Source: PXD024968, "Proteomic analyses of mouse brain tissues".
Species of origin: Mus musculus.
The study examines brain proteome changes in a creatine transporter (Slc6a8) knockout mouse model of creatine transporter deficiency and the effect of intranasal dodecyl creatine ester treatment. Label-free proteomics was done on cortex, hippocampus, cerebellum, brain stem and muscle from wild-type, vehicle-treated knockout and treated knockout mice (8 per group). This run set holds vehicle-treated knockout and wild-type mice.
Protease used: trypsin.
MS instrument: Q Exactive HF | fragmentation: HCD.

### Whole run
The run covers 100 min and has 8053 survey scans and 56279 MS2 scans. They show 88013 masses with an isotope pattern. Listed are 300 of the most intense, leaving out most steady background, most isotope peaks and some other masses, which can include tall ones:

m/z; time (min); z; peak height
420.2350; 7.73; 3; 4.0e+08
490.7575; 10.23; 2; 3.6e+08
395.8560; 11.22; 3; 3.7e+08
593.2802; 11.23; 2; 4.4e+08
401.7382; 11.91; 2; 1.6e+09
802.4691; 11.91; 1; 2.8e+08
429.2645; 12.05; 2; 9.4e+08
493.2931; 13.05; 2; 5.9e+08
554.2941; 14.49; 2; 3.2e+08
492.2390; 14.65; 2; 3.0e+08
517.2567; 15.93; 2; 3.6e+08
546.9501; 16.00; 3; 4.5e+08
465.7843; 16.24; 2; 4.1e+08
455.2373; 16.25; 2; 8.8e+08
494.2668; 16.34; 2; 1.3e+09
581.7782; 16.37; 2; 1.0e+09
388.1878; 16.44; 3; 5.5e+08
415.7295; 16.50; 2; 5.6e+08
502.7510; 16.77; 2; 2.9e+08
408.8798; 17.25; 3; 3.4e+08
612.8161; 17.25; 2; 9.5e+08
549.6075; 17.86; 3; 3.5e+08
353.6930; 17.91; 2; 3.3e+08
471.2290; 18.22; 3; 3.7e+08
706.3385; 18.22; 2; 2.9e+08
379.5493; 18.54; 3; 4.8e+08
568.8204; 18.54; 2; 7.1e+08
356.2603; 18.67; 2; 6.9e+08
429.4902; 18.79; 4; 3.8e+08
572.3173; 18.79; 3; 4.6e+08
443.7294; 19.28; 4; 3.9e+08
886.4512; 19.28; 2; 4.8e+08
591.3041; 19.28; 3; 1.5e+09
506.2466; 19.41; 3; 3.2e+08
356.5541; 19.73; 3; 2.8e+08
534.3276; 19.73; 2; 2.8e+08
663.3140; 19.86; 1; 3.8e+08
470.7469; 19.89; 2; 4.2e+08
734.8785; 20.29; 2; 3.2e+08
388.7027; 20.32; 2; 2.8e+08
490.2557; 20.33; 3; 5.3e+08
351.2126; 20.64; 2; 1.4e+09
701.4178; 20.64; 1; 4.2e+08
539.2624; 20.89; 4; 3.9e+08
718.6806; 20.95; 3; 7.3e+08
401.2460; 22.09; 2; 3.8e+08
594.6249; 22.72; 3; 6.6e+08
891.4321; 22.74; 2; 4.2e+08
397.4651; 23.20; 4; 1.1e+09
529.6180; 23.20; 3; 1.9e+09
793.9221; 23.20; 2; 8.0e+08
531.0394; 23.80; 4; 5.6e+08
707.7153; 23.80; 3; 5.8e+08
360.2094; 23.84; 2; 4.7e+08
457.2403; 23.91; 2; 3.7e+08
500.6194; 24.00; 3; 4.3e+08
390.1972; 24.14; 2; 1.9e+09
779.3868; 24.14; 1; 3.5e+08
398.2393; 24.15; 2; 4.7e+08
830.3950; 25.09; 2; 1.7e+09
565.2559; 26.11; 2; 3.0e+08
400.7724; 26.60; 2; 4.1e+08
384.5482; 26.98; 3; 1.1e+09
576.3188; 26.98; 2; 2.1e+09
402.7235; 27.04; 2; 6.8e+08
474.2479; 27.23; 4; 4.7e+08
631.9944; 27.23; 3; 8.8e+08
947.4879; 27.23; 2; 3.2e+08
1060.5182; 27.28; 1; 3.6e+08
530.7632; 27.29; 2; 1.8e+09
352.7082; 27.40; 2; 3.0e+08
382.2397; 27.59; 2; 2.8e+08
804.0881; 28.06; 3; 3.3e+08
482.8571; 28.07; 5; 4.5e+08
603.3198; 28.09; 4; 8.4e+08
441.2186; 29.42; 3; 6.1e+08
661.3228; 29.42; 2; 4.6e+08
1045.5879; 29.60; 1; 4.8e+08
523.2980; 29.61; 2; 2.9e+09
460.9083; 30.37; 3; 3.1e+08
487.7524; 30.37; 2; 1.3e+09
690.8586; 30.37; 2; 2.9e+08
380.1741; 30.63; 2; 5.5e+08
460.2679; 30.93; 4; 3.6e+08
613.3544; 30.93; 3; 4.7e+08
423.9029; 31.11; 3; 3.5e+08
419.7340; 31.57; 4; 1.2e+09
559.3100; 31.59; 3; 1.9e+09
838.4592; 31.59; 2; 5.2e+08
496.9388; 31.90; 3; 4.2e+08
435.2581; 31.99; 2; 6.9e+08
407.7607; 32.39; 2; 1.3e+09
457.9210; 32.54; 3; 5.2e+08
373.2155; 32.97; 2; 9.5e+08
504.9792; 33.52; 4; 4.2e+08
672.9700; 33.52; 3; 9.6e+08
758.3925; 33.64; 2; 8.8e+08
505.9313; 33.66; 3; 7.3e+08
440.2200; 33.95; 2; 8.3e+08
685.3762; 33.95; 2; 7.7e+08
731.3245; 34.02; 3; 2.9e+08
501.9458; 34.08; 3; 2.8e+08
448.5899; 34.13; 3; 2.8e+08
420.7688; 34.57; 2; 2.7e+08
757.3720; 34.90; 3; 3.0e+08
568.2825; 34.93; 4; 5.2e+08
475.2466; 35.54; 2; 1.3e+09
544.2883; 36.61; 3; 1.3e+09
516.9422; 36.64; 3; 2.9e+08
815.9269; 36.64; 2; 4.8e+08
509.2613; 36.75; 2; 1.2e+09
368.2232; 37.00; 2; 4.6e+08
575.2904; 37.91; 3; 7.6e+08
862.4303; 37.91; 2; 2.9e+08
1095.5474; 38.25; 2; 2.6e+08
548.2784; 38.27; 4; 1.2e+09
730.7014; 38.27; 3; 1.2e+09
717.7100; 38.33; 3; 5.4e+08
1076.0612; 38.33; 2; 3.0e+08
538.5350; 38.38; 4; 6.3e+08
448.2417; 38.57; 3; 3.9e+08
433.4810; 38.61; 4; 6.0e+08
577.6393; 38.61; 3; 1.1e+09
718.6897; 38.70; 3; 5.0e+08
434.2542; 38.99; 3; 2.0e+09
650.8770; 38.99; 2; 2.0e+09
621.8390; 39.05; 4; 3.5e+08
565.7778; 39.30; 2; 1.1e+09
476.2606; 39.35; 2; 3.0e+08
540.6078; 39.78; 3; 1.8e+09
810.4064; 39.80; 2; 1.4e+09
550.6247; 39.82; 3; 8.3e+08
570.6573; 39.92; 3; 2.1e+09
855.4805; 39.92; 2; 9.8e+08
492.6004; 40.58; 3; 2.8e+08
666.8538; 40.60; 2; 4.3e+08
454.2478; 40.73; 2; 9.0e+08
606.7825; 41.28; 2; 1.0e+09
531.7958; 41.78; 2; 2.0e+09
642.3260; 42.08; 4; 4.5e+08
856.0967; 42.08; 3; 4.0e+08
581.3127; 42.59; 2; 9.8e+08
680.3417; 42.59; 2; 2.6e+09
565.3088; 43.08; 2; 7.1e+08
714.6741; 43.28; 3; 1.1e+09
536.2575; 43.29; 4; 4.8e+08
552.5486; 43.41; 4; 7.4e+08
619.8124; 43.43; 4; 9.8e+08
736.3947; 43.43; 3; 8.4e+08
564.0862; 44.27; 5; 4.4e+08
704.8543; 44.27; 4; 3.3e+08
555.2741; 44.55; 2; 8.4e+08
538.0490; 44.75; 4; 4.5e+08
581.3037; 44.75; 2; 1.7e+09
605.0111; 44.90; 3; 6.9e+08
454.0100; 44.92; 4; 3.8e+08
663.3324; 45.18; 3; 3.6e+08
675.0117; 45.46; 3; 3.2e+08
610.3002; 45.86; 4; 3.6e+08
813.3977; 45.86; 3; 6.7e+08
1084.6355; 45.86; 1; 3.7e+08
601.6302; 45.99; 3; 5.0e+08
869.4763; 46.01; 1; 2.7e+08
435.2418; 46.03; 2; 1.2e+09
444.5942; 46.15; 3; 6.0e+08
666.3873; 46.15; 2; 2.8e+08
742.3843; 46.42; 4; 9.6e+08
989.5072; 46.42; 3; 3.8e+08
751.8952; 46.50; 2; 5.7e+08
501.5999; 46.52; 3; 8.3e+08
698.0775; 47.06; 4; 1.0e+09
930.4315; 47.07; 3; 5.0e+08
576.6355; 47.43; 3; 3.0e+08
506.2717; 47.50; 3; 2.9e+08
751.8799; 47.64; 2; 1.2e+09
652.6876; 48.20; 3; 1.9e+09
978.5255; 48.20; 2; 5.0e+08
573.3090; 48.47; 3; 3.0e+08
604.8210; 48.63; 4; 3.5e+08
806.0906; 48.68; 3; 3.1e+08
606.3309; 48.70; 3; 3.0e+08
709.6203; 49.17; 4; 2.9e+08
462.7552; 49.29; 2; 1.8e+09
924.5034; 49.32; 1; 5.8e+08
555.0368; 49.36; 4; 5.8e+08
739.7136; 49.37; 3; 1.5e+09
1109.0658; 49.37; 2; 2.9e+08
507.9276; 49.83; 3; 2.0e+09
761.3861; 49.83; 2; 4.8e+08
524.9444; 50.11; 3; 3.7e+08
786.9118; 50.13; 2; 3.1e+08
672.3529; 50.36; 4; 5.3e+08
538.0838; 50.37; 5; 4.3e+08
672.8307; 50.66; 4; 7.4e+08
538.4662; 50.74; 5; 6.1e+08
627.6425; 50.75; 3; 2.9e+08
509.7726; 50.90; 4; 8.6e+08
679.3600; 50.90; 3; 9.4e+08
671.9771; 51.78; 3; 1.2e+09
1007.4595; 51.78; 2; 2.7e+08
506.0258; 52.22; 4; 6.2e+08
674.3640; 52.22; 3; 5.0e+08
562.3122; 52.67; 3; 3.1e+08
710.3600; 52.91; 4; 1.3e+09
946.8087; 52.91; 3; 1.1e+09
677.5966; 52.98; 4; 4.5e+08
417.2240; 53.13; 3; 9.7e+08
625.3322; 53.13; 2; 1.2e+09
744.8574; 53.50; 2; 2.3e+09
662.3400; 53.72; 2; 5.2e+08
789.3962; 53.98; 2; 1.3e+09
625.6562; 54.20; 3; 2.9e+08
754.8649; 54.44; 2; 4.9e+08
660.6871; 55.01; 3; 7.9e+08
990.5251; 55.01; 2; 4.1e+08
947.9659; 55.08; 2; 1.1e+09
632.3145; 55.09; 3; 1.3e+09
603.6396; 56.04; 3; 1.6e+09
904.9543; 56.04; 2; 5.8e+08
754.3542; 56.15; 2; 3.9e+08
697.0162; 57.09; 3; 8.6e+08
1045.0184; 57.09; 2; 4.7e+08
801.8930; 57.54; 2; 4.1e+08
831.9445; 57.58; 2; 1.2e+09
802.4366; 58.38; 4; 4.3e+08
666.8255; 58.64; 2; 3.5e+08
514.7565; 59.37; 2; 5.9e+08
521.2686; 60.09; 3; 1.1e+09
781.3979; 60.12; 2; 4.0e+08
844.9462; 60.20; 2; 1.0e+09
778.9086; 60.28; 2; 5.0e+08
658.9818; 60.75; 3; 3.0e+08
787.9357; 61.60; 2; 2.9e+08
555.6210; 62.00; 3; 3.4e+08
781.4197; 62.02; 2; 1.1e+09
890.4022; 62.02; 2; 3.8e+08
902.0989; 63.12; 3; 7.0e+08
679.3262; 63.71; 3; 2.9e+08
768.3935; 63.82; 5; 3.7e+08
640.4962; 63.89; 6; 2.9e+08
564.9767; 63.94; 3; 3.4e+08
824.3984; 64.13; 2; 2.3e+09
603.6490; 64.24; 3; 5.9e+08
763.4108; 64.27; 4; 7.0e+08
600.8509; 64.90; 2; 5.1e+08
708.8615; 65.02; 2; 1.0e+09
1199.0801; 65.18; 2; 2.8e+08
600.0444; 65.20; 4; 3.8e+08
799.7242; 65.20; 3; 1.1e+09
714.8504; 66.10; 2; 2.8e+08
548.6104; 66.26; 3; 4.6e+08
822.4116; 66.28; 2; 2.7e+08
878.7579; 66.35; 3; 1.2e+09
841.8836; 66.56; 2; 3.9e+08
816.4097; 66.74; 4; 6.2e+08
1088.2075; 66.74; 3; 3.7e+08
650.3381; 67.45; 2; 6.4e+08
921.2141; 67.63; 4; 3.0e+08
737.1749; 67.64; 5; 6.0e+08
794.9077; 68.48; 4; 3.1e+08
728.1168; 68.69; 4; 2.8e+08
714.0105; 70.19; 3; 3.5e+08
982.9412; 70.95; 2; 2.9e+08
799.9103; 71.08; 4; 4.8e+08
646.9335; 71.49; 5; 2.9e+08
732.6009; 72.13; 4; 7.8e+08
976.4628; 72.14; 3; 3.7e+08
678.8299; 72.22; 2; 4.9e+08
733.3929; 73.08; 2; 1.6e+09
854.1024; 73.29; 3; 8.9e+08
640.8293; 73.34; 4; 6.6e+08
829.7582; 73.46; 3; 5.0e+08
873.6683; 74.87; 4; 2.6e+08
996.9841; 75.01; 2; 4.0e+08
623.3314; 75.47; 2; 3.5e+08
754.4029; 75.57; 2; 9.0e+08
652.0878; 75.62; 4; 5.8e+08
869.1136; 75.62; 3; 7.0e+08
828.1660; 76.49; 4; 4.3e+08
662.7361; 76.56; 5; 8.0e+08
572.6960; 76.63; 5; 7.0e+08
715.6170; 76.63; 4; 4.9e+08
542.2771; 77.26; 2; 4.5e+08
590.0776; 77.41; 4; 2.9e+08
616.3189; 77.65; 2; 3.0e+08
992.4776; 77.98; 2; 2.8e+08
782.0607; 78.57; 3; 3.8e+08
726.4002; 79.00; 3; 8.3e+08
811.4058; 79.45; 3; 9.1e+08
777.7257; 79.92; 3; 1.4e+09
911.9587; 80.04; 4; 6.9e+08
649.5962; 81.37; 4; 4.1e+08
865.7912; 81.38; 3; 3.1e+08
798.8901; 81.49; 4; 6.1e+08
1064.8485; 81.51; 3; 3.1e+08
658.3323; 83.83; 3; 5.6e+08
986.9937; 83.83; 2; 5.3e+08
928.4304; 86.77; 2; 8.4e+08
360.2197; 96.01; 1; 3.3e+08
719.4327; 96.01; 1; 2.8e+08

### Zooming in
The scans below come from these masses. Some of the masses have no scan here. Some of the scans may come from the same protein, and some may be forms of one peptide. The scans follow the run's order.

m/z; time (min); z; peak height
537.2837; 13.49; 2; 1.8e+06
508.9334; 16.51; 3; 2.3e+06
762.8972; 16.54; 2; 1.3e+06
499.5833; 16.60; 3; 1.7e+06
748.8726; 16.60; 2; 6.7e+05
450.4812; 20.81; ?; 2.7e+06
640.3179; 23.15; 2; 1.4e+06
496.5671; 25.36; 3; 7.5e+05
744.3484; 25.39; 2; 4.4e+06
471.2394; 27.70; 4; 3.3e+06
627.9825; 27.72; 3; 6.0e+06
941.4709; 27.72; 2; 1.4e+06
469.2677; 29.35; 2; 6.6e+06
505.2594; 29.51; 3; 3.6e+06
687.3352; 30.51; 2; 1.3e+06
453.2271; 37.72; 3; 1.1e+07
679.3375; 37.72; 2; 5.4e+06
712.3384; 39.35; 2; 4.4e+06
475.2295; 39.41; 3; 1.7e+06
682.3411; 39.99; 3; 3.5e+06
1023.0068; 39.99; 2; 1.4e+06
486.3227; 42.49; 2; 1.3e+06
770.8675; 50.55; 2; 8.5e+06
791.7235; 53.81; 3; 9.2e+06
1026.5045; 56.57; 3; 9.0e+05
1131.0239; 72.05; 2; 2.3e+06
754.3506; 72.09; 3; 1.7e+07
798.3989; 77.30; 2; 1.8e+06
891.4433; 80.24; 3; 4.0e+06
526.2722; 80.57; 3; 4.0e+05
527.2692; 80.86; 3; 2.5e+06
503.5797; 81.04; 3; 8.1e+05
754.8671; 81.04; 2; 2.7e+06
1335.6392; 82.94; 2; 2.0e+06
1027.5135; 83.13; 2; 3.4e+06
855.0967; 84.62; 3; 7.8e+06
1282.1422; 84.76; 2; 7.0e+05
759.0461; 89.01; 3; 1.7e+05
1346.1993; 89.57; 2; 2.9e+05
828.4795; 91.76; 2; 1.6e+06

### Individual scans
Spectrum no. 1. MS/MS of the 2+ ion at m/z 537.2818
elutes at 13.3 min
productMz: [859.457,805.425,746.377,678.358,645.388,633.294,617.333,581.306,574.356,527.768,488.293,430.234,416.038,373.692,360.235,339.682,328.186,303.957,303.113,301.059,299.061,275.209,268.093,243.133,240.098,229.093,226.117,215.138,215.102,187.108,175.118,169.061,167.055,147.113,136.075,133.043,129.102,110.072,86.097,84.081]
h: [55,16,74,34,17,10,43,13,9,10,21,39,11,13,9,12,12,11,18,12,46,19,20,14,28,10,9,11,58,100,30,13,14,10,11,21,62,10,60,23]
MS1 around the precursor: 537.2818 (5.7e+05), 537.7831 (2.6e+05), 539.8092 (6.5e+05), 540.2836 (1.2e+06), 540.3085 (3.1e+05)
Shortlist:
  DVIEEQGKR, 99%
Peak assignments:
imm. K-NH3 84.081
imm. L/I 86.097
y_1 175.118
a_2 187.108
b_2 215.102
int(IE-CO) 215.138
int(IE) 243.133
b_3 328.186
y_3 360.235
y_6²⁺ 373.692
y_7²⁺ 430.234
y_4 488.293
y_5 617.333
y_6 746.377
y_7 859.457

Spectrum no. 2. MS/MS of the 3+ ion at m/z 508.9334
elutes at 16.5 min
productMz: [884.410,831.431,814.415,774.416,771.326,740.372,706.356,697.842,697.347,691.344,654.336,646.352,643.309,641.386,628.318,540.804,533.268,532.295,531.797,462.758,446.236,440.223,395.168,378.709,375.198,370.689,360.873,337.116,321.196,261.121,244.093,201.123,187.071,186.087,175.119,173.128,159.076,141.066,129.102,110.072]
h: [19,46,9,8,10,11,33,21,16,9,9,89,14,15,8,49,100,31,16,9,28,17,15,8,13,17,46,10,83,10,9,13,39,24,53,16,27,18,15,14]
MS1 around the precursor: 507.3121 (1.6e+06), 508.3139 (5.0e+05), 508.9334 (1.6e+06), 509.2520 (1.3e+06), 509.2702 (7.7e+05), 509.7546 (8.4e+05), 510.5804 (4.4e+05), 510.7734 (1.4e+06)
Shortlist:
  ISEDPARDGPGVRR, 90%
Peak assignments:
a_2 173.128
y_1 175.119
b_2 201.123
y_6²⁺ 321.196
y_7²⁺ 378.709
int(DPAR) 440.223
y_10-H2O²⁺ 531.797
y_10-NH3²⁺ 532.295
y_10²⁺ 540.804
y_6 641.386
y_13-H2O²⁺ 697.347
y_13-NH3²⁺ 697.842
y_13²⁺ 706.356
b_8 884.410
Probably mixed in: GEGQLSAAER, charge 2, m/z 509.25; its peaks: b_2 187.071, b_3 244.093, y_3 375.198, y_4 446.236, y_5 533.268, b_7 643.309, y_6 646.352, y_7 774.416, y_8 831.431

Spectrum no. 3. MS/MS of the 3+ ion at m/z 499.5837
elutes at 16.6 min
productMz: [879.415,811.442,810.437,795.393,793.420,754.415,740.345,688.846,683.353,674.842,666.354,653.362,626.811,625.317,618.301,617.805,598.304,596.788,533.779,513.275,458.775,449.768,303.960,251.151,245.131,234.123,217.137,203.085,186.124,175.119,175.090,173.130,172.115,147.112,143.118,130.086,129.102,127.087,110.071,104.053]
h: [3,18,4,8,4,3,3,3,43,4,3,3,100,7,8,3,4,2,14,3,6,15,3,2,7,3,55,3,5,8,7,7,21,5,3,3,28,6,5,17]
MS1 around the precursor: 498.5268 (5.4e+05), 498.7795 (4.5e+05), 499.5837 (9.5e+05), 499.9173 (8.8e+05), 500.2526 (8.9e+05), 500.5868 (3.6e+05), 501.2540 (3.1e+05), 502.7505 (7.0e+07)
Shortlist:
  MLGEAVRDGGQHAR, 99%
Peak assignments:
imm. M 104.053
imm. H 110.071
y_1 175.119
a_2 217.137
b_2 245.131
y_10²⁺ 533.779
y_11²⁺ 598.304
y_12-H2O²⁺ 617.805
y_12-NH3²⁺ 618.301
y_6 625.317
y_12²⁺ 626.811
y_13-NH3²⁺ 674.842
y_13²⁺ 683.353
y_7 740.345
y_8-NH3 879.415

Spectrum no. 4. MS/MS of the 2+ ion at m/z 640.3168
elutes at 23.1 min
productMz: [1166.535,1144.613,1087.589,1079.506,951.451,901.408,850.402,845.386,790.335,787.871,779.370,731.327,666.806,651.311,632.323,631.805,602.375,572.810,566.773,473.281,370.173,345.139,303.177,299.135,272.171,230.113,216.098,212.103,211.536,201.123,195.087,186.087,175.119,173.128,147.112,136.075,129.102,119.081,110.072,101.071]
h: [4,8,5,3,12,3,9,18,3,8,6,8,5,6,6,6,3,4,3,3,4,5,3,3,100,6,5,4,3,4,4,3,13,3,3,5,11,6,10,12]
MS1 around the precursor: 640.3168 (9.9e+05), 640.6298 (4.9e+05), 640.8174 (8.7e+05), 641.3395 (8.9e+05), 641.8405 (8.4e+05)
Shortlist:
  ISQTAQTYDPR, 99%
Peak assignments:
imm. Q 101.071
imm. Y 136.075
a_2 173.128
y_1 175.119
b_2 201.123
int(QT-H2O) 212.103
int(SQ) 216.098
int(QT) 230.113
y_2 272.171
y_3-NH3 370.173
precursor-NH3²⁺ 631.805
y_5 651.311
y_6 779.370
y_7 850.402
y_8 951.451
y_9 1079.506
y_10 1166.535

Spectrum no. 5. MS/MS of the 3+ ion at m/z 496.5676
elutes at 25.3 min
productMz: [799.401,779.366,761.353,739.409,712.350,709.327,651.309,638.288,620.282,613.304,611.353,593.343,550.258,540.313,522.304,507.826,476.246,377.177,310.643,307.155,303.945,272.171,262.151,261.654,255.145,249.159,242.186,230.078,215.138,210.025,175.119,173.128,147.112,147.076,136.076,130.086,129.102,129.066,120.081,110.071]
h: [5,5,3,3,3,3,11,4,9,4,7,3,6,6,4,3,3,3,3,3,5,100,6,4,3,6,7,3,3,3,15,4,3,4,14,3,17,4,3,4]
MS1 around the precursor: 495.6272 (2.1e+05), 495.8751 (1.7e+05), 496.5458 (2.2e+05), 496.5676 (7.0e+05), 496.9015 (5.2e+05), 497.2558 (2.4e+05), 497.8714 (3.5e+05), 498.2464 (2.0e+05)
Relative to scan 4, this peptide measures about 208.06 Da heavier. Shared peaks include scan 4's y_1, y_2, y_5 and y_6.
Shortlist:
  KIS(+79.97)QTAQTYDPR, 98%
Peak assignments:
imm. Y 136.076
y_1 175.119
b_2 242.186
y_2-NH3 255.145
y_2 272.171
b_5-H2O²⁺ 310.643
b_5-H3PO4 540.313
y_4 550.258
b_6-H3PO4 611.353
b_5-H2O 620.282
b_5 638.288
y_5 651.309
b_6 709.327
b_7-H3PO4 739.409
y_6-H2O 761.353
y_6 779.366

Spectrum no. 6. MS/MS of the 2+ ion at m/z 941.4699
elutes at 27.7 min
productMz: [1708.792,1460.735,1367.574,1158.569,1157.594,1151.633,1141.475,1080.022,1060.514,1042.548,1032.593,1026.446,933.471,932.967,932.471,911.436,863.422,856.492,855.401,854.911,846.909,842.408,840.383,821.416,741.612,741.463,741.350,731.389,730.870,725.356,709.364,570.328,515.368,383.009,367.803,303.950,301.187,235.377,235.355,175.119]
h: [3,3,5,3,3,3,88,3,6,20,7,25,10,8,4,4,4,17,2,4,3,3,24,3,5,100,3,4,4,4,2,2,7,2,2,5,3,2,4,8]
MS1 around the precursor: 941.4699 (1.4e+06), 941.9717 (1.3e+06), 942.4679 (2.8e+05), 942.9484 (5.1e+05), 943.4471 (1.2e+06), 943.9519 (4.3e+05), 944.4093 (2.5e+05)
Shortlist:
  GVPGREEDADDPEKIVR, 99%
Peak assignments:
y_1 175.119
y_4 515.368
b_7 725.356
y_6 741.463
b_8 840.383
y_15-NH3²⁺ 854.911
y_7 856.492
y_15²⁺ 863.422
b_9 911.436
precursor-H2O²⁺ 932.471
precursor-NH3²⁺ 932.967
precursor-NH3²⁺ isotope 933.471
b_10 1026.446
y_9 1042.548
b_11 1141.475
y_10 1157.594
b_13 1367.574
y_15-NH3 1708.792

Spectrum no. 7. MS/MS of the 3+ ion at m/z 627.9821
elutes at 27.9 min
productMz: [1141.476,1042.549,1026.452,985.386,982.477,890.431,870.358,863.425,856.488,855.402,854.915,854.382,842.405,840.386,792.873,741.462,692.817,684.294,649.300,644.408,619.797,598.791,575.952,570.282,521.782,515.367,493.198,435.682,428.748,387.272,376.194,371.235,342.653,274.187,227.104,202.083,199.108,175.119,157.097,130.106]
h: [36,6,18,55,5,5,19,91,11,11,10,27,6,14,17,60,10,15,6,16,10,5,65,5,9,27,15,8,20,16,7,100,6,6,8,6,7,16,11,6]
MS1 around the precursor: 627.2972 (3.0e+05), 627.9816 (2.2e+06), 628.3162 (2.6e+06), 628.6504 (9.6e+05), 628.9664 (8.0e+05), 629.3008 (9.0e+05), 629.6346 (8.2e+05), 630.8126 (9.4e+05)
Same neutral mass as scan 6, in a different charge state and at about the same time. The peaks in common include that scan's b_10, b_11, y_1, y_4, y_6, y_7, y_9 and y_15²⁺.
Shortlist:
  GVPGREEDADDPEKIVR, 99%
Peak assignments:
b_2 157.097
y_1 175.119
int(PE-CO) 199.108
int(PE) 227.104
y_2 274.187
y_6²⁺ 371.235
y_3 387.272
y_7²⁺ 428.748
y_4 515.367
y_9²⁺ 521.782
y_15³⁺ 575.952
y_5 644.408
b_13²⁺ 684.294
y_6 741.462
b_8 840.386
y_15-NH3²⁺ 854.915
y_7 856.488
y_15²⁺ 863.425
b_10 1026.452
y_9 1042.549
b_11 1141.476

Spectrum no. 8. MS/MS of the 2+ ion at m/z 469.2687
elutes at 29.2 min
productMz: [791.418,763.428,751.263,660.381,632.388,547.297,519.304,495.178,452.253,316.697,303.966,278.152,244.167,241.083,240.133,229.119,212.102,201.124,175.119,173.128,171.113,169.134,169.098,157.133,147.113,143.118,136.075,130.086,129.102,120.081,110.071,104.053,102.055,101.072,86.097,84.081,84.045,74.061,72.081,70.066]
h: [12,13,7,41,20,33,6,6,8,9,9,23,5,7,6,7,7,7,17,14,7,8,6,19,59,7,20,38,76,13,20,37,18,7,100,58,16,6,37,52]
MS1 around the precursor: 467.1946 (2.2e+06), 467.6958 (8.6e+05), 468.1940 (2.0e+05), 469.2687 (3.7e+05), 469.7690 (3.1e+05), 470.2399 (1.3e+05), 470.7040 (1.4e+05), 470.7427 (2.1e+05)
Shortlist:
  GRYGLLMK, 90%
Peak assignments:
imm. K-NH3 84.081
imm. L/I 86.097
imm. M 104.053
y_1-H2O 129.102
y_1-NH3 130.086
imm. Y 136.075
int(GL-CO) 143.118
y_1 147.113
int(GL) 171.113
y_2 278.152
a_5 519.304
b_5 547.297
a_6 632.388
b_6 660.381
a_7 763.428
b_7 791.418

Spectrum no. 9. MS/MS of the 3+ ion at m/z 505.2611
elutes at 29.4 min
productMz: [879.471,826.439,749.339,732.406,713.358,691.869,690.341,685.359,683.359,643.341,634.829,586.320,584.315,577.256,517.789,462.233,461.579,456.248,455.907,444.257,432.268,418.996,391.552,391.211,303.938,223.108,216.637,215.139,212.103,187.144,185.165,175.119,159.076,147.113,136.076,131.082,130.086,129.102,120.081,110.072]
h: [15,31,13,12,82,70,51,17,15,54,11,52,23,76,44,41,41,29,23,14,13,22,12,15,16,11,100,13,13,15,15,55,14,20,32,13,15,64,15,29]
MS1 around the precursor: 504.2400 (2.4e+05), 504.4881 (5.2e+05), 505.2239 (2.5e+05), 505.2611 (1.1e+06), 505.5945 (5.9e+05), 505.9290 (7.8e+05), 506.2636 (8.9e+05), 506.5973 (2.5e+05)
Shortlist:
  MPNHFLQVDTRR, 99%
Peak assignments:
imm. H 110.072
imm. F 120.081
y_1 175.119
y_3²⁺ 216.637
y_3 432.268
y_7²⁺ 444.257
int(LQVD) 456.248
y_11³⁺ 461.579
y_8²⁺ 517.789
y_9²⁺ 586.320
y_10-NH3²⁺ 634.829
y_10²⁺ 643.341
y_11-NH3²⁺ 683.359
y_11²⁺ 691.869

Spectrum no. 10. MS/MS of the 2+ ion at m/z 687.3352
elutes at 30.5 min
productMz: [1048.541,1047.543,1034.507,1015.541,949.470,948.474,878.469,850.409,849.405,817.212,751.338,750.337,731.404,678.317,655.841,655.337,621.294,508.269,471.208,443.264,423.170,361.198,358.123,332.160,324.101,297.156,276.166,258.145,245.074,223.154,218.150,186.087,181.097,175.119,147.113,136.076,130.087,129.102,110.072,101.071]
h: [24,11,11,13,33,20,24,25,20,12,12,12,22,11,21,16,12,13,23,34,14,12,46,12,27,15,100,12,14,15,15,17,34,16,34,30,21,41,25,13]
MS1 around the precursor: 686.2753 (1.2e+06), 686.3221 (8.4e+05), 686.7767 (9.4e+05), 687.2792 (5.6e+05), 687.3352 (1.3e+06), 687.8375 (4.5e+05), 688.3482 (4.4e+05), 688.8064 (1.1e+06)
Shortlist:
  M(+15.99)PNHFLQVDTR, 99%
Peak assignments:
imm. Q 101.071
imm. H 110.072
y_1 175.119
b_2-CH4SO 181.097
y_2 276.166
y_8²⁺ 508.269
precursor-CH4SO²⁺ 655.337
precursor-CH4SO²⁺ isotope 655.841
y_6 731.404
y_7 878.469
b_9-CH4SO 1034.507
Probably mixed in: YC(+57.02)VVVENSTGSR, charge 2, m/z 685.82; its peaks: b_2 324.101, b_3 423.170, y_6 621.294, y_7 750.337, y_8 849.405, y_9 948.474, y_10 1047.543

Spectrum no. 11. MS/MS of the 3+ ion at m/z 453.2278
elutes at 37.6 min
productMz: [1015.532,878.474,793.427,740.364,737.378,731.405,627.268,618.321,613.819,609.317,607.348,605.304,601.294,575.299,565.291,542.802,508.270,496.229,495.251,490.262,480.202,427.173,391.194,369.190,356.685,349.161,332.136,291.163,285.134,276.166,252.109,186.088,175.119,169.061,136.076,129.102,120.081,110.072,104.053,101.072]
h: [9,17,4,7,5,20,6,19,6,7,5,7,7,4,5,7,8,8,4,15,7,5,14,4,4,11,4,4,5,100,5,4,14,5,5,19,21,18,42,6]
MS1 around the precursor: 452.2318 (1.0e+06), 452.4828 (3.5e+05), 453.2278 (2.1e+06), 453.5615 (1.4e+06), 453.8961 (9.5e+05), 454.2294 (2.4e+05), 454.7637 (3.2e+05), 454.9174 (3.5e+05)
Compared with scan 10, this peptide measures about 15.99 Da lighter. Shared peaks include scan 10's y_1, y_2, y_6, y_7 and y_8²⁺.
Shortlist:
  MPNHFLQVDTR, 99%
Peak assignments:
imm. Q 101.072
imm. M 104.053
imm. H 110.072
imm. F 120.081
y_1 175.119
int(NH) 252.109
y_2 276.166
int(HF) 285.134
int(PNH) 349.161
y_3 391.194
b_4 480.202
y_4 490.262
int(PNHF) 496.229
y_8²⁺ 508.270
y_9²⁺ 565.291
y_5-NH3 601.294
y_10-NH3²⁺ 605.304
int(PNHFL) 609.317
y_10²⁺ 613.819
y_5 618.321
b_5 627.268
y_6 731.405
int(PNHFLQ) 737.378
y_7 878.474
y_8 1015.532

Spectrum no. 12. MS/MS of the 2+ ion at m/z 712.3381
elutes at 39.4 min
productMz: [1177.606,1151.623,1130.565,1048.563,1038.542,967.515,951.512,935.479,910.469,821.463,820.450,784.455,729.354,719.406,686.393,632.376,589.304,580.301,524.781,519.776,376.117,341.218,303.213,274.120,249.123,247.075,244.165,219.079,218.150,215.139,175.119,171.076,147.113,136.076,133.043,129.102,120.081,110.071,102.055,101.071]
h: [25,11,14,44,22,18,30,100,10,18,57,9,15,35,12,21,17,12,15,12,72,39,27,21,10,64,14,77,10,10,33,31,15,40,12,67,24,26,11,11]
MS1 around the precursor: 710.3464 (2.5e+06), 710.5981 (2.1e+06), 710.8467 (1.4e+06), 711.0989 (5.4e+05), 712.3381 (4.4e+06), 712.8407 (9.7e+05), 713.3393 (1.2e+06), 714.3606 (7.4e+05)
Shortlist:
  DMELDTSSIEKR, 99%
Peak assignments:
imm. E 102.055
y_1 175.119
a_2 219.079
b_2 247.075
y_2 303.213
b_3 376.117
y_9²⁺ 524.781
y_10-H2O²⁺ 580.301
y_10²⁺ 589.304
y_5 632.376
y_6 719.406
y_7 820.450
y_8 935.479
y_9 1048.563
y_10 1177.606

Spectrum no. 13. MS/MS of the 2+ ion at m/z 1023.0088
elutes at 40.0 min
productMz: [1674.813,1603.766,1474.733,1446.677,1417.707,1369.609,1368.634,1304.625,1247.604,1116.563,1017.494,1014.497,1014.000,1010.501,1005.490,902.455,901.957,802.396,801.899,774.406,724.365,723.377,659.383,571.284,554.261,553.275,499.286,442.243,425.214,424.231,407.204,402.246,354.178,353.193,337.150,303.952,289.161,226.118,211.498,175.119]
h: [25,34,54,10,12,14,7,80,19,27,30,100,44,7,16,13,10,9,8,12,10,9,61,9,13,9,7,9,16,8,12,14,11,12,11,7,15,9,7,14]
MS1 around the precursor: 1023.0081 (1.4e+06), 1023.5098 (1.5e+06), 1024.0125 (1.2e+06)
Shortlist:
  QNKAEGLGMVNEDGTVINR, 99%
Peak assignments:
y_1 175.119
y_2 289.161
b_3-H2O 353.193
b_3-NH3 354.178
y_3 402.246
b_4-H2O 424.231
b_4-NH3 425.214
b_4 442.243
b_5-H2O 553.275
b_5-NH3 554.261
b_5 571.284
y_6 659.383
b_7-H2O 723.377
b_7-NH3 724.365
y_7 774.406
y_15²⁺ 802.396
y_17²⁺ 901.957
y_17²⁺ isotope 902.455
b_10-H2O 1010.501
precursor-H2O²⁺ 1014.000
precursor-NH3²⁺ 1014.497
y_9 1017.494
y_10 1116.563
y_11 1247.604
y_12 1304.625
b_13-NH3 1369.609
y_13 1417.707
y_14 1474.733
y_15 1603.766
y_16 1674.813

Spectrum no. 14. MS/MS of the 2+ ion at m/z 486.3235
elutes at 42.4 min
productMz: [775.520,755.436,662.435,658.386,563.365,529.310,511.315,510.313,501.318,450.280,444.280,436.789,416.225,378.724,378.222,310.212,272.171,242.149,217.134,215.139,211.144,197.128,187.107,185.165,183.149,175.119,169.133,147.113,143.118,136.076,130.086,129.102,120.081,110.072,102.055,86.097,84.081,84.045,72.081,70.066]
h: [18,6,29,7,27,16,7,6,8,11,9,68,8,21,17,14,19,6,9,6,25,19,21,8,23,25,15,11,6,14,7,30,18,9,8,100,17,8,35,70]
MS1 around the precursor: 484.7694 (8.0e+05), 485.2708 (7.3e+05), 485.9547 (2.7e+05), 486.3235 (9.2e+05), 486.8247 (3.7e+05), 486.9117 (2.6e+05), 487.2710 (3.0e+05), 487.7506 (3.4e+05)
Shortlist:
  VPLVIFKR, 99%
Peak assignments:
imm. P 70.066
imm. V 72.081
imm. K-NH3 84.081
imm. L/I 86.097
imm. F 120.081
a_2 169.133
y_1 175.119
int(PL-CO) 183.149
b_2 197.128
int(PL) 211.144
b_3 310.212
y_7²⁺ 436.789
y_3 450.280
y_4 563.365
y_5 662.435
y_6 775.520

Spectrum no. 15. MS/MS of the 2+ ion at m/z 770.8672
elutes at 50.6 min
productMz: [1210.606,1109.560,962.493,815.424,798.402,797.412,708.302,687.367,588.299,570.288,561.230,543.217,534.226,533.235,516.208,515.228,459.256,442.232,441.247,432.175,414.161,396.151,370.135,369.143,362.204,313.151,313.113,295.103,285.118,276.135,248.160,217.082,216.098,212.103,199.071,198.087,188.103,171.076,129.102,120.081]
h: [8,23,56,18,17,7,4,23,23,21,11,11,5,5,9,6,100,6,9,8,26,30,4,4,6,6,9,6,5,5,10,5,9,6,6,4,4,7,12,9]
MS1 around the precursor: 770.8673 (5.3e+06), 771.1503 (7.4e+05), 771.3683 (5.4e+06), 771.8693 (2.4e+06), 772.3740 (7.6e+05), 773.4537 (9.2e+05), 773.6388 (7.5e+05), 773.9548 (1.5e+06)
Shortlist:
  ESNTFFQVEPNTK, 99%
Peak assignments:
imm. F 120.081
y_1-H2O 129.102
int(NT-CO) 188.103
int(NT-H2O) 198.087
b_2-H2O 199.071
int(PN) 212.103
int(NT) 216.098
b_2 217.082
y_2 248.160
int(FQ) 276.135
b_3-H2O 313.113
int(PNT) 313.151
y_3 362.204
b_4-H2O 414.161
b_4 432.175
y_4-H2O 441.247
y_4-NH3 442.232
y_4 459.256
b_5-H2O 561.230
y_5-H2O 570.288
y_5 588.299
y_6 687.367
b_6-H2O 708.302
y_7-H2O 797.412
y_7-NH3 798.402
y_7 815.424
y_8 962.493
y_9 1109.560
y_10 1210.606

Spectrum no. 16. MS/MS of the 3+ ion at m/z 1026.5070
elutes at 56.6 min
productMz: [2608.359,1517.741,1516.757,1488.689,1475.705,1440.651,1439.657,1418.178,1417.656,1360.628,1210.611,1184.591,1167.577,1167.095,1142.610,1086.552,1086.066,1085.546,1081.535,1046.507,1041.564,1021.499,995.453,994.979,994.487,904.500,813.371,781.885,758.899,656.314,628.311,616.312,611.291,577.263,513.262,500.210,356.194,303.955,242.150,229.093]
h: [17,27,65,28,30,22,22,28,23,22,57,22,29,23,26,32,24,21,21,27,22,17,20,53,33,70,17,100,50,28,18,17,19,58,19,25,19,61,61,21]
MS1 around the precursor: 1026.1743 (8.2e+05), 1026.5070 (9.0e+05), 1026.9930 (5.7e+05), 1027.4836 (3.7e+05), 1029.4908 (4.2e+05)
Shortlist:
  IQNNWSYGENIDEELKTHPMLRPYK at M+2, 90%
Peak assignments:
b_2 242.150
b_3 356.194
b_5 656.314
y_7 904.500
y_8 1041.564
y_18²⁺ 1085.546
y_9 1142.610
y_19²⁺ 1167.095
y_20²⁺ 1210.611
y_23²⁺ 1417.656

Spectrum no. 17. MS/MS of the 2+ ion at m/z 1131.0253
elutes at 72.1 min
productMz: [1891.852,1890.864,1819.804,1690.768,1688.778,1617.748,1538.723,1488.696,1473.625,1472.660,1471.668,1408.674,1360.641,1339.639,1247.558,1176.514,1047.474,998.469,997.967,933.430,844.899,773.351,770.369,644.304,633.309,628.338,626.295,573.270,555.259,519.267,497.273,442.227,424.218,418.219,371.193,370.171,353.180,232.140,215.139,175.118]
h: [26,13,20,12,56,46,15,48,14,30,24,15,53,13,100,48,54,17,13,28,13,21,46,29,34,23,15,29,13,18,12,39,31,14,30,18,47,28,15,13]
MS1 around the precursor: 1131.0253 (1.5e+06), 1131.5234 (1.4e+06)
Shortlist:
  ELQAMAEQLAENYHNTWGR, 99%
Peak assignments:
y_1 175.118
a_2 215.139
y_2 232.140
b_3-H2O 353.180
b_3 371.193
y_3 418.219
b_4-H2O 424.218
b_4 442.227
y_4 519.267
b_5-H2O 555.259
b_5 573.270
b_6-H2O 626.295
y_5 633.309
b_6 644.304
y_6 770.369
b_7 773.351
y_14²⁺ 844.899
y_7 933.430
y_8 1047.474
y_9 1176.514
y_10 1247.558
y_11 1360.641
y_12-NH3 1471.668
y_12-NH3 isotope 1472.660
y_12 1488.696
y_13 1617.748
y_14 1688.778
y_15 1819.804
y_16 1890.864
y_16 isotope 1891.852

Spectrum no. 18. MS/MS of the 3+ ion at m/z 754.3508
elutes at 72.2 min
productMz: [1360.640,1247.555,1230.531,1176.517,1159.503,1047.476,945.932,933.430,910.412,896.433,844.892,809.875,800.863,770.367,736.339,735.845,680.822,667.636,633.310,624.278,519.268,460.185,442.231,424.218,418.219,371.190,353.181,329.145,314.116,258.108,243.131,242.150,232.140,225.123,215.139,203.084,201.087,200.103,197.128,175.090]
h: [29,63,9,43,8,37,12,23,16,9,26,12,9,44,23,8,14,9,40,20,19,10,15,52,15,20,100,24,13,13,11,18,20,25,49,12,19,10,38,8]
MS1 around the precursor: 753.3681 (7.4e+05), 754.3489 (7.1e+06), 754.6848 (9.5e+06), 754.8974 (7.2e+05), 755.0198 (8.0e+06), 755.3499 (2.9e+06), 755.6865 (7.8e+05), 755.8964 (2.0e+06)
Same neutral mass as scan 17, in a different charge state and at about the same time. The peaks in common include that scan's y_5, y_6, y_7, y_8, y_9, y_10, y_11 and y_14²⁺.
Shortlist:
  ELQAMAEQLAENYHNTWGR, 99%
Peak assignments:
int(AM-CO) 175.090
int(QA) 200.103
int(AE) 201.087
int(AM) 203.084
a_2 215.139
b_2-H2O 225.123
y_2 232.140
int(LQ) 242.150
b_2 243.131
int(EQ) 258.108
int(AEQ) 329.145
b_3-H2O 353.181
b_3 371.190
y_3 418.219
b_4-H2O 424.218
b_4 442.231
int(MAEQ) 460.185
y_4 519.268
y_10²⁺ 624.278
y_5 633.310
y_11²⁺ 680.822
y_12-H2O²⁺ 735.845
y_12-NH3²⁺ 736.339
y_6 770.367
y_13-NH3²⁺ 800.863
y_14²⁺ 844.892
y_15²⁺ 910.412
y_7 933.430
y_16²⁺ 945.932
y_8 1047.476
y_9 1176.517
y_10-NH3 1230.531
y_10 1247.555
y_11 1360.640

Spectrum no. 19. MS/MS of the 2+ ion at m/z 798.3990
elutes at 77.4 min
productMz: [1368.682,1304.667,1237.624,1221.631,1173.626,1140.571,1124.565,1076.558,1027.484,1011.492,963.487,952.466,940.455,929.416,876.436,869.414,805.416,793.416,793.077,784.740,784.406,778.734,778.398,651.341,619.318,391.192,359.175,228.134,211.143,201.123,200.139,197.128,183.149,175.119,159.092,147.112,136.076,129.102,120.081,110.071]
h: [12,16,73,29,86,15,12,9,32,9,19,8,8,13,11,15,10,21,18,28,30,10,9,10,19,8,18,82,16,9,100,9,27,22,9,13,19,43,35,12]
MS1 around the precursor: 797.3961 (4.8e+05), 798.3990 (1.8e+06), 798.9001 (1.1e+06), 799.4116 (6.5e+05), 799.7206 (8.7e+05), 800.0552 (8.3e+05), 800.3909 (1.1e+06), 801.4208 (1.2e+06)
Shortlist:
  NIMPLSAAM(+15.99)FLSER, 99%
Peak assignments:
imm. F 120.081
y_1 175.119
int(PL-CO) 183.149
a_2 200.139
int(LS) 201.123
int(PL) 211.143
b_2 228.134
b_3 359.175
y_3 391.192
y_11²⁺ 619.318
y_5 651.341
y_7-CH4SO 805.416
y_7 869.414
y_8 940.455
y_9-CH4SO 963.487
y_9 1027.484
y_10 1140.571
y_11-CH4SO 1173.626
y_11 1237.624
y_12-CH4SO 1304.667
y_12 1368.682

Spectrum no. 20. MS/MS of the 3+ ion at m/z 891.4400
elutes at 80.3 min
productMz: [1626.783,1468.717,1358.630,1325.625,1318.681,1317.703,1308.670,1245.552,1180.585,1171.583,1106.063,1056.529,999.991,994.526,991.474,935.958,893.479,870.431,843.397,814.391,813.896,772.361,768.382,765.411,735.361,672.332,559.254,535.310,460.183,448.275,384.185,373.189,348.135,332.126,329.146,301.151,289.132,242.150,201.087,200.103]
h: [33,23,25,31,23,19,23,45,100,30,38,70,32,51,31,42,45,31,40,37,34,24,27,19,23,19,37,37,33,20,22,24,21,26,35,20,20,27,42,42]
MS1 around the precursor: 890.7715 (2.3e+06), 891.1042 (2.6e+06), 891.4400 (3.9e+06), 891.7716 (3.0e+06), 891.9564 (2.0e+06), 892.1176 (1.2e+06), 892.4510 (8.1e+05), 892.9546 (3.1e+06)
Shortlist:
  GAAEMVLQMISAC(+57.02)KGETGAMVSSTLK at M+2, 99%
Peak assignments:
b_3 200.103
int(AE) 201.087
int(LQ) 242.150
int(C(+57.02)K) 289.132
a_4 301.151
b_4 329.146
int(AEM) 332.126
int(LQM) 373.189
y_4 448.275
b_5 460.183
y_5 535.310
b_6 559.254
b_7 672.332
y_7 765.411
y_16²⁺ 813.896
y_16²⁺ isotope 814.391
y_17²⁺ 870.431
y_9 893.479
y_18²⁺ 935.958
y_19-NH3²⁺ 991.474
y_10 994.526
y_19²⁺ 999.991
y_20²⁺ 1056.529
y_21²⁺ 1106.063
y_22²⁺ 1171.583
y_12 1180.585
y_13 1308.670
y_14 1468.717
y_16 1626.783

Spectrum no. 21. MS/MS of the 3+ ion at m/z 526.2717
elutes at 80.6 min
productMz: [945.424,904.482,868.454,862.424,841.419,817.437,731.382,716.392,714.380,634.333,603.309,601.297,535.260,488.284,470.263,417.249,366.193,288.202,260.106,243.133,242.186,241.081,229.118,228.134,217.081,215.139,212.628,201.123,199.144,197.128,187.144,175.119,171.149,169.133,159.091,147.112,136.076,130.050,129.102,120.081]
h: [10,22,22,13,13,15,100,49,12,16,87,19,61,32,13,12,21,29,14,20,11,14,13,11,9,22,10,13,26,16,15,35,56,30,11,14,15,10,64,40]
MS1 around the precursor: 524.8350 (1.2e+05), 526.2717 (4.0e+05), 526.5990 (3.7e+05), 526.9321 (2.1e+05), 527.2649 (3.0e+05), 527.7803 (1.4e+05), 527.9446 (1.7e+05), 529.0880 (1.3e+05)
Shortlist:
  LEVQMLMPVSWSR at M+1, 99%
Peak assignments:
imm. W 159.091
y_1 175.119
a_2 215.139
b_2 243.133
y_6²⁺ 366.193
b_4 470.263
y_4 535.260
b_5 601.297
y_5 634.333
b_6 714.380
y_6 731.382
y_7 862.424

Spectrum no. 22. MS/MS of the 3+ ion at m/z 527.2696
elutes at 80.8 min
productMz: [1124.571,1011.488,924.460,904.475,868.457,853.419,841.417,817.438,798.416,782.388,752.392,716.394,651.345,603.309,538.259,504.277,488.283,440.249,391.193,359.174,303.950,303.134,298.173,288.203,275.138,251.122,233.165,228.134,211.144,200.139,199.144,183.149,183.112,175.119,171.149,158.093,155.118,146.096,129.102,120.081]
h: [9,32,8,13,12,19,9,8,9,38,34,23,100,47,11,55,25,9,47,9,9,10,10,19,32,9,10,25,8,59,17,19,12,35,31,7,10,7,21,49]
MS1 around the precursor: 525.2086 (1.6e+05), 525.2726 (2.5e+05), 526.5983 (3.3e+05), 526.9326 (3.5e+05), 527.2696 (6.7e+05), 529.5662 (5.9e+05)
Compared with scan 19, this peptide measures about 16.00 Da lighter. The peaks in common include that scan's b_2, b_3, y_1, y_3 and y_5. Moved by the same mass: that scan's y_7 to 853.419, y_8 to 924.460, y_9 to 1011.488, y_10 to 1124.571.
Shortlist:
  NIMPLSAAMFLSER, 99%
Peak assignments:
imm. F 120.081
y_1-NH3 158.093
y_1 175.119
int(PL-CO) 183.149
a_2 200.139
int(PL) 211.144
b_2 228.134
int(PLS) 298.173
b_3 359.174
y_3 391.193
int(PLSAA) 440.249
y_4 504.277
y_5 651.345
y_6 782.388
b_8 798.416
y_7 853.419
y_8 924.460
y_9 1011.488
y_10 1124.571
Probably mixed in: VVESMQSTLDAEIR, charge 3, m/z 526.60; its peaks: b_2 199.144, y_2 288.203, y_4 488.283, y_5 603.309, y_6 716.394, y_7 817.438, y_8 904.475

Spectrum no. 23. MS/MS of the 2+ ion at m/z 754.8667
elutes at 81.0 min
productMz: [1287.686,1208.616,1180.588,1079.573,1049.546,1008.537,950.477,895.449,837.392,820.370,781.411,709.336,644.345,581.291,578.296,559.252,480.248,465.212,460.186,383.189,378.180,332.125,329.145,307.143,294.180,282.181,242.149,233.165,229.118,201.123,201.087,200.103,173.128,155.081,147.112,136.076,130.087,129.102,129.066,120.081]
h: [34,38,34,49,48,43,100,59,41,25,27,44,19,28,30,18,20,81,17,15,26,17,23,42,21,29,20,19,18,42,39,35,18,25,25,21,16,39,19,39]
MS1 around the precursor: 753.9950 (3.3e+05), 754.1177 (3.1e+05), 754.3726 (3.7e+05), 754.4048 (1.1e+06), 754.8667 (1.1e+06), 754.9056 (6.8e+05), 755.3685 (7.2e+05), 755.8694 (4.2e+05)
Shortlist:
  GAAEMVLQMISAC(+57.02)K, 99%
Peak assignments:
b_2 129.066
y_1-H2O 129.102
y_1-NH3 130.087
y_1 147.112
b_3 200.103
int(AE) 201.087
int(LQ) 242.149
y_2 307.143
b_4 329.145
int(AEM) 332.125
y_3 378.180
b_5 460.186
y_4 465.212
b_6 559.252
y_5 578.296
y_6 709.336
y_7-NH3 820.370
y_7 837.392
y_8 950.477
y_9 1049.546
y_10 1180.588
Probably mixed in: LSVEALNSLTGEFK, charge 2, m/z 754.40; its peaks: b_2 201.123, y_2 294.180, y_4 480.248, y_5 581.291, y_7 781.411, y_8 895.449, y_9 1008.537, y_10 1079.573, y_11 1208.616

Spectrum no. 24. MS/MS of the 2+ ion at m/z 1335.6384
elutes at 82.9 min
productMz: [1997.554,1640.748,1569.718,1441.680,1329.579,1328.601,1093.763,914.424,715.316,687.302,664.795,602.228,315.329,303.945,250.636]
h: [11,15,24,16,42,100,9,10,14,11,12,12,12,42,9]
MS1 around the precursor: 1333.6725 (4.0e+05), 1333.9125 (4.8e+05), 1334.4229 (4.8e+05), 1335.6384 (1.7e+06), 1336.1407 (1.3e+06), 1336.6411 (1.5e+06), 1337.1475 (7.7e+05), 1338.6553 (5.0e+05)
Shortlist:
  IAMPC(+57.02)LC(+57.02)AIAGALPPDYVDASYSSK, 60%
Peak assignments:
y_12²⁺ 664.795
int(PC(+57.02)LC(+57.02)AI) 715.316
y_12 1328.601
y_13 1441.680
y_15 1569.718
y_16 1640.748

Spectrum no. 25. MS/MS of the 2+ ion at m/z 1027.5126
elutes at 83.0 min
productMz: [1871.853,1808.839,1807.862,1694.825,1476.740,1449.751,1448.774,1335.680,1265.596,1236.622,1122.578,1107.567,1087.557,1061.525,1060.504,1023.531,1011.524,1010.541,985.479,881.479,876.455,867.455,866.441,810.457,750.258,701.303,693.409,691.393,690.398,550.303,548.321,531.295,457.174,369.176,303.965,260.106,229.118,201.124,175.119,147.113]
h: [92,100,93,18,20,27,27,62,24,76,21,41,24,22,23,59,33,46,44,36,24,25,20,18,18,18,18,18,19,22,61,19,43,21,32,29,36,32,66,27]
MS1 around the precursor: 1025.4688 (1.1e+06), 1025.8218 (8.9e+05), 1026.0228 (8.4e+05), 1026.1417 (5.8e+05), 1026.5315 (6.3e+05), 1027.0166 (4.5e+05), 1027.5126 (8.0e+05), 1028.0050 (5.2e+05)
Shortlist:
  QMVDMLVESSSNVEMILK at M+1, 90%
Peak assignments:
y_1 147.113
b_2 260.106
b_4-NH3 457.174
b_6-NH3 701.303
y_10 1107.567
y_11 1236.622
y_12 1335.680
y_13 1448.774
y_15 1694.825

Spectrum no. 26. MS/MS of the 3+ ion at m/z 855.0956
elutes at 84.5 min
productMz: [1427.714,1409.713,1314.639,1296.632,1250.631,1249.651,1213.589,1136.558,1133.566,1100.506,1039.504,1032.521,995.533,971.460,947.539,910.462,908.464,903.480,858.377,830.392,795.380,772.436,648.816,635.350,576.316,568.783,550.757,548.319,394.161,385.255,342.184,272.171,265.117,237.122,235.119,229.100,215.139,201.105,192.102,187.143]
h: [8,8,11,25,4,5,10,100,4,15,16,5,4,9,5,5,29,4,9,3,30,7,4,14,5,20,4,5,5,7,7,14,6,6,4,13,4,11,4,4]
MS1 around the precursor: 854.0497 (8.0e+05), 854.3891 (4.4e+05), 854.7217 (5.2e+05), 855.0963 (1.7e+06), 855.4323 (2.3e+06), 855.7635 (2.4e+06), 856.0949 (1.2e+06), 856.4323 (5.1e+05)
Shortlist:
  YTEMPHVIEITLPMLC(+57.02)SYLPR, 99%
Peak assignments:
int(IT-CO) 187.143
int(MP-CO) 201.105
int(IT) 215.139
int(MP) 229.100
int(PH) 235.119
a_2 237.122
b_2 265.117
y_2 272.171
int(LPM) 342.184
y_3 385.255
b_3 394.161
y_4 548.319
b_9²⁺ 550.757
y_9²⁺ 568.783
int(PHVIE) 576.316
y_5 635.350
b_11-H2O²⁺ 648.816
y_6 795.380
b_7 858.377
y_7 908.464
b_8 971.460
y_8 1039.504
b_9 1100.506
y_9 1136.558
b_10 1213.589
y_10 1249.651
b_11-H2O 1296.632
b_11 1314.639
b_12-H2O 1409.713
b_12 1427.714

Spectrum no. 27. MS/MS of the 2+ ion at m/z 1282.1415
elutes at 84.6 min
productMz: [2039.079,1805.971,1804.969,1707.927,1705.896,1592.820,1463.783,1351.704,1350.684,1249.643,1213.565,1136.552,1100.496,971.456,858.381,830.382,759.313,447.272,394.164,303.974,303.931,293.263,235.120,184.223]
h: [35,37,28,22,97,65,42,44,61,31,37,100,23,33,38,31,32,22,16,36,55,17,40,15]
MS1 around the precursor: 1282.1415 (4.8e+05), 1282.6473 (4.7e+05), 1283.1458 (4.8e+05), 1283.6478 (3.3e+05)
Same neutral mass as scan 26, in a different charge state and at about the same time. Shared peaks include that scan's b_3, b_7, b_8, b_9, y_9 and y_10.
Shortlist:
  YTEMPHVIEITLPMLC(+57.02)SYLPR, 90%
Peak assignments:
int(PH) 235.120
b_3 394.164
int(PHVI) 447.272
b_6 759.313
a_7 830.382
b_7 858.381
b_8 971.456
b_9 1100.496
y_9 1136.552
y_10 1249.643
y_11 1350.684
y_12 1463.783
y_13 1592.820
y_14 1705.896
y_15 1804.969
y_15 isotope 1805.971
y_17 2039.079

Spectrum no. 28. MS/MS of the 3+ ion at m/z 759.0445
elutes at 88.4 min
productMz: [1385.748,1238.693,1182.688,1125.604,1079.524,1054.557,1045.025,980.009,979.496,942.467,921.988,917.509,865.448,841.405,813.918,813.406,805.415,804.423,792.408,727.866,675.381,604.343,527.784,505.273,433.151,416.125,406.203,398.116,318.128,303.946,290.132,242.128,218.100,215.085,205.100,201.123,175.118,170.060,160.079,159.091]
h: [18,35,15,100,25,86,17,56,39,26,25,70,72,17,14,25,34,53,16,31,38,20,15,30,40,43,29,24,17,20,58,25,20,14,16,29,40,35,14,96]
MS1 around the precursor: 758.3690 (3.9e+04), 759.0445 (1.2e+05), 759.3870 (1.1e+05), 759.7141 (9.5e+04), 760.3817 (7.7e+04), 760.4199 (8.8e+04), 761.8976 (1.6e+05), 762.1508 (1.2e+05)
Shortlist:
  WMDISQEFIAHLEAVVSSGR, 99%
Peak assignments:
imm. W 159.091
y_1 175.118
int(IS) 201.123
a_2 290.132
b_2 318.128
y_4 406.203
b_3 433.151
y_5 505.273
y_10²⁺ 527.784
y_6 604.343
y_7 675.381
y_8 804.423
y_15-NH3²⁺ 813.406
y_16²⁺ 865.448
y_9 917.509
y_17²⁺ 921.988
y_18²⁺ 979.496
y_19²⁺ 1045.025
y_10 1054.557
y_11 1125.604
y_12 1238.693
y_13 1385.748

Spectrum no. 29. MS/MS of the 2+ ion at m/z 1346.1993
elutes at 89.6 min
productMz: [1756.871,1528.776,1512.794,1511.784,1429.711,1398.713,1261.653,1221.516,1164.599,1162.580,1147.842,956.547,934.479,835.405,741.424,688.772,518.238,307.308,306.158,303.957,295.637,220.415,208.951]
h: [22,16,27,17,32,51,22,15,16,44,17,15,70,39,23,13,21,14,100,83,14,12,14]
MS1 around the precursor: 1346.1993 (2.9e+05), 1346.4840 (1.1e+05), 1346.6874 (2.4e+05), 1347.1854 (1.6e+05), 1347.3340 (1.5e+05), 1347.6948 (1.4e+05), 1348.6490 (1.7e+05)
Shortlist:
  VYGIENQDFLLHVLDVGFLPDMR at M+1, 90%
Peak assignments:
y_2 306.158
y_4 518.238
y_7 835.405
y_8 934.479
y_10 1162.580
y_11 1261.653
y_12 1398.713
b_12 1429.711
y_13 1511.784
y_13 isotope 1512.794
b_13 1528.776
b_15 1756.871

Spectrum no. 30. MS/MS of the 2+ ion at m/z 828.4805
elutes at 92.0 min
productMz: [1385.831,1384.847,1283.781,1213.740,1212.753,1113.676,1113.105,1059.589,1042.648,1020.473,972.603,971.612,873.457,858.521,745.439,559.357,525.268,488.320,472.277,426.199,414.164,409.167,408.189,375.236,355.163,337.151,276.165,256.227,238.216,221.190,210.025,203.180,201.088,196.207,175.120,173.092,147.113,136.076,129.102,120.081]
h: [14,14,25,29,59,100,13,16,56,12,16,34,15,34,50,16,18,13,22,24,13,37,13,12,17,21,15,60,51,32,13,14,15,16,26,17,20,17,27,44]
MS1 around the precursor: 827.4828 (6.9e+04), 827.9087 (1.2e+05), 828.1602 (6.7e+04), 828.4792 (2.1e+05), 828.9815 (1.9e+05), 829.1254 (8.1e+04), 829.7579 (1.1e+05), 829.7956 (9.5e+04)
Shortlist:
  EAATAVAALLWALVTR, 99%
Peak assignments:
a_2 173.092
y_1 175.120
b_2 201.088
y_2 276.165
b_4-H2O 355.163
y_3 375.236
b_5-H2O 426.199
y_4 488.320
b_6-H2O 525.268
y_5 559.357
y_6 745.439
y_7 858.521
y_8 971.612
y_9 1042.648
y_10 1113.676
y_11 1212.753
y_12 1283.781
y_13 1384.847

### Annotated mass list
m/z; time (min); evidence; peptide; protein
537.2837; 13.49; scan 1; DVIEEQGKR; Ryr1
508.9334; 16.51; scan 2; ISEDPARDGPGVRR; Ryr1
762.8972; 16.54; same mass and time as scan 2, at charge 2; ISEDPARDGPGVRR; Ryr1
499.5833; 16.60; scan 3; MLGEAVRDGGQHAR; Ryr1
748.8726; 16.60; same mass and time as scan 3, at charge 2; MLGEAVRDGGQHAR; Ryr1
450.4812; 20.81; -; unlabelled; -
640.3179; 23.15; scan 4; ISQTAQTYDPR; Ryr1
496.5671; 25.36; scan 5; KIS(+79.97)QTAQTYDPR; Ryr1
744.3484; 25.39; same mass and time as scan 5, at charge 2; KIS(+79.97)QTAQTYDPR; Ryr1
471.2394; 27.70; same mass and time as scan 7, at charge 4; GVPGREEDADDPEKIVR; Ryr1
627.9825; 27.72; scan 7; GVPGREEDADDPEKIVR; Ryr1
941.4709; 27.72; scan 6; GVPGREEDADDPEKIVR; Ryr1
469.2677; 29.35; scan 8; GRYGLLMK; Ryr1
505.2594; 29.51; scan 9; MPNHFLQVDTRR; Ryr1
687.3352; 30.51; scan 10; M(+15.99)PNHFLQVDTR; Ryr1
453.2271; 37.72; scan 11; MPNHFLQVDTR; Ryr1
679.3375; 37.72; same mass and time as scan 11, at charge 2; MPNHFLQVDTR; Ryr1
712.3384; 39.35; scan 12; DMELDTSSIEKR; Ryr1
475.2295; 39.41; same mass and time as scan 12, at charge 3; DMELDTSSIEKR; Ryr1
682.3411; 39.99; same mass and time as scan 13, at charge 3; QNKAEGLGMVNEDGTVINR; Ryr1
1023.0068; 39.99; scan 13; QNKAEGLGMVNEDGTVINR; Ryr1
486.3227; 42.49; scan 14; VPLVIFKR; Ryr1 (or a close relative)
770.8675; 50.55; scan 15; ESNTFFQVEPNTK; Ryr1
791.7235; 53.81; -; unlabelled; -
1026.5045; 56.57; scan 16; IQNNWSYGENIDEELKTHPMLRPYK at M+2; Ryr1
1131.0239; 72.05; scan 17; ELQAMAEQLAENYHNTWGR; Ryr1
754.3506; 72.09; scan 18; ELQAMAEQLAENYHNTWGR; Ryr1
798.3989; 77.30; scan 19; NIMPLSAAM(+15.99)FLSER; Ryr1
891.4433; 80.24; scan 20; GAAEMVLQMISAC(+57.02)KGETGAMVSSTLK at M+2; Ryr1
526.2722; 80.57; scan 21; LEVQMLMPVSWSR at M+1; Ryr1
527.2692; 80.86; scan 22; NIMPLSAAMFLSER; Ryr1
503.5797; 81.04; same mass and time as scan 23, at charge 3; GAAEMVLQMISAC(+57.02)K; Ryr1
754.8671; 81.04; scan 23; GAAEMVLQMISAC(+57.02)K; Ryr1
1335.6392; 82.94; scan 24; IAMPC(+57.02)LC(+57.02)AIAGALPPDYVDASYSSK (uncertain); Ryr1, if the peptide is right
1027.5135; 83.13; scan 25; QMVDMLVESSSNVEMILK at M+1; Ryr1
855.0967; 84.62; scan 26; YTEMPHVIEITLPMLC(+57.02)SYLPR; Ryr1
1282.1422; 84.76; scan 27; YTEMPHVIEITLPMLC(+57.02)SYLPR; Ryr1
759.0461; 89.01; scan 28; WMDISQEFIAHLEAVVSSGR; Ryr1
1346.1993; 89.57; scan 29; VYGIENQDFLLHVLDVGFLPDMR at M+1; Ryr1
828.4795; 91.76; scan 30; EAATAVAALLWALVTR; Ryr1

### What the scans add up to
- Scans 1, 2, 3, 4, 5, 6, 7, 8, 9, 10, 11, 12, 13, 14, 15, 16, 17, 18, 19, 20, 21, 22, 23, 25, 26, 27, 28, 29 and 30: 24 peptides of Ryanodine receptor 1 (Ryr1, E9PZQ0). These scans cover residues 1536-1548, 1572-1585, 1596-1620, 1816-1829, 1976-1983, 2387-2400, 2510-2532, 2772-2796, 2842-2853, 2871-2889, 2944-2955, 2967-2986, 3264-3284, 3579-3595, 3777-3802, 3853-3871, 3944-3952, 4046-4063, 4324-4339 and 4664-4671 of its 5035 residues. 1 of the peptides could also come from a close relative. Scan 24 may belong here too.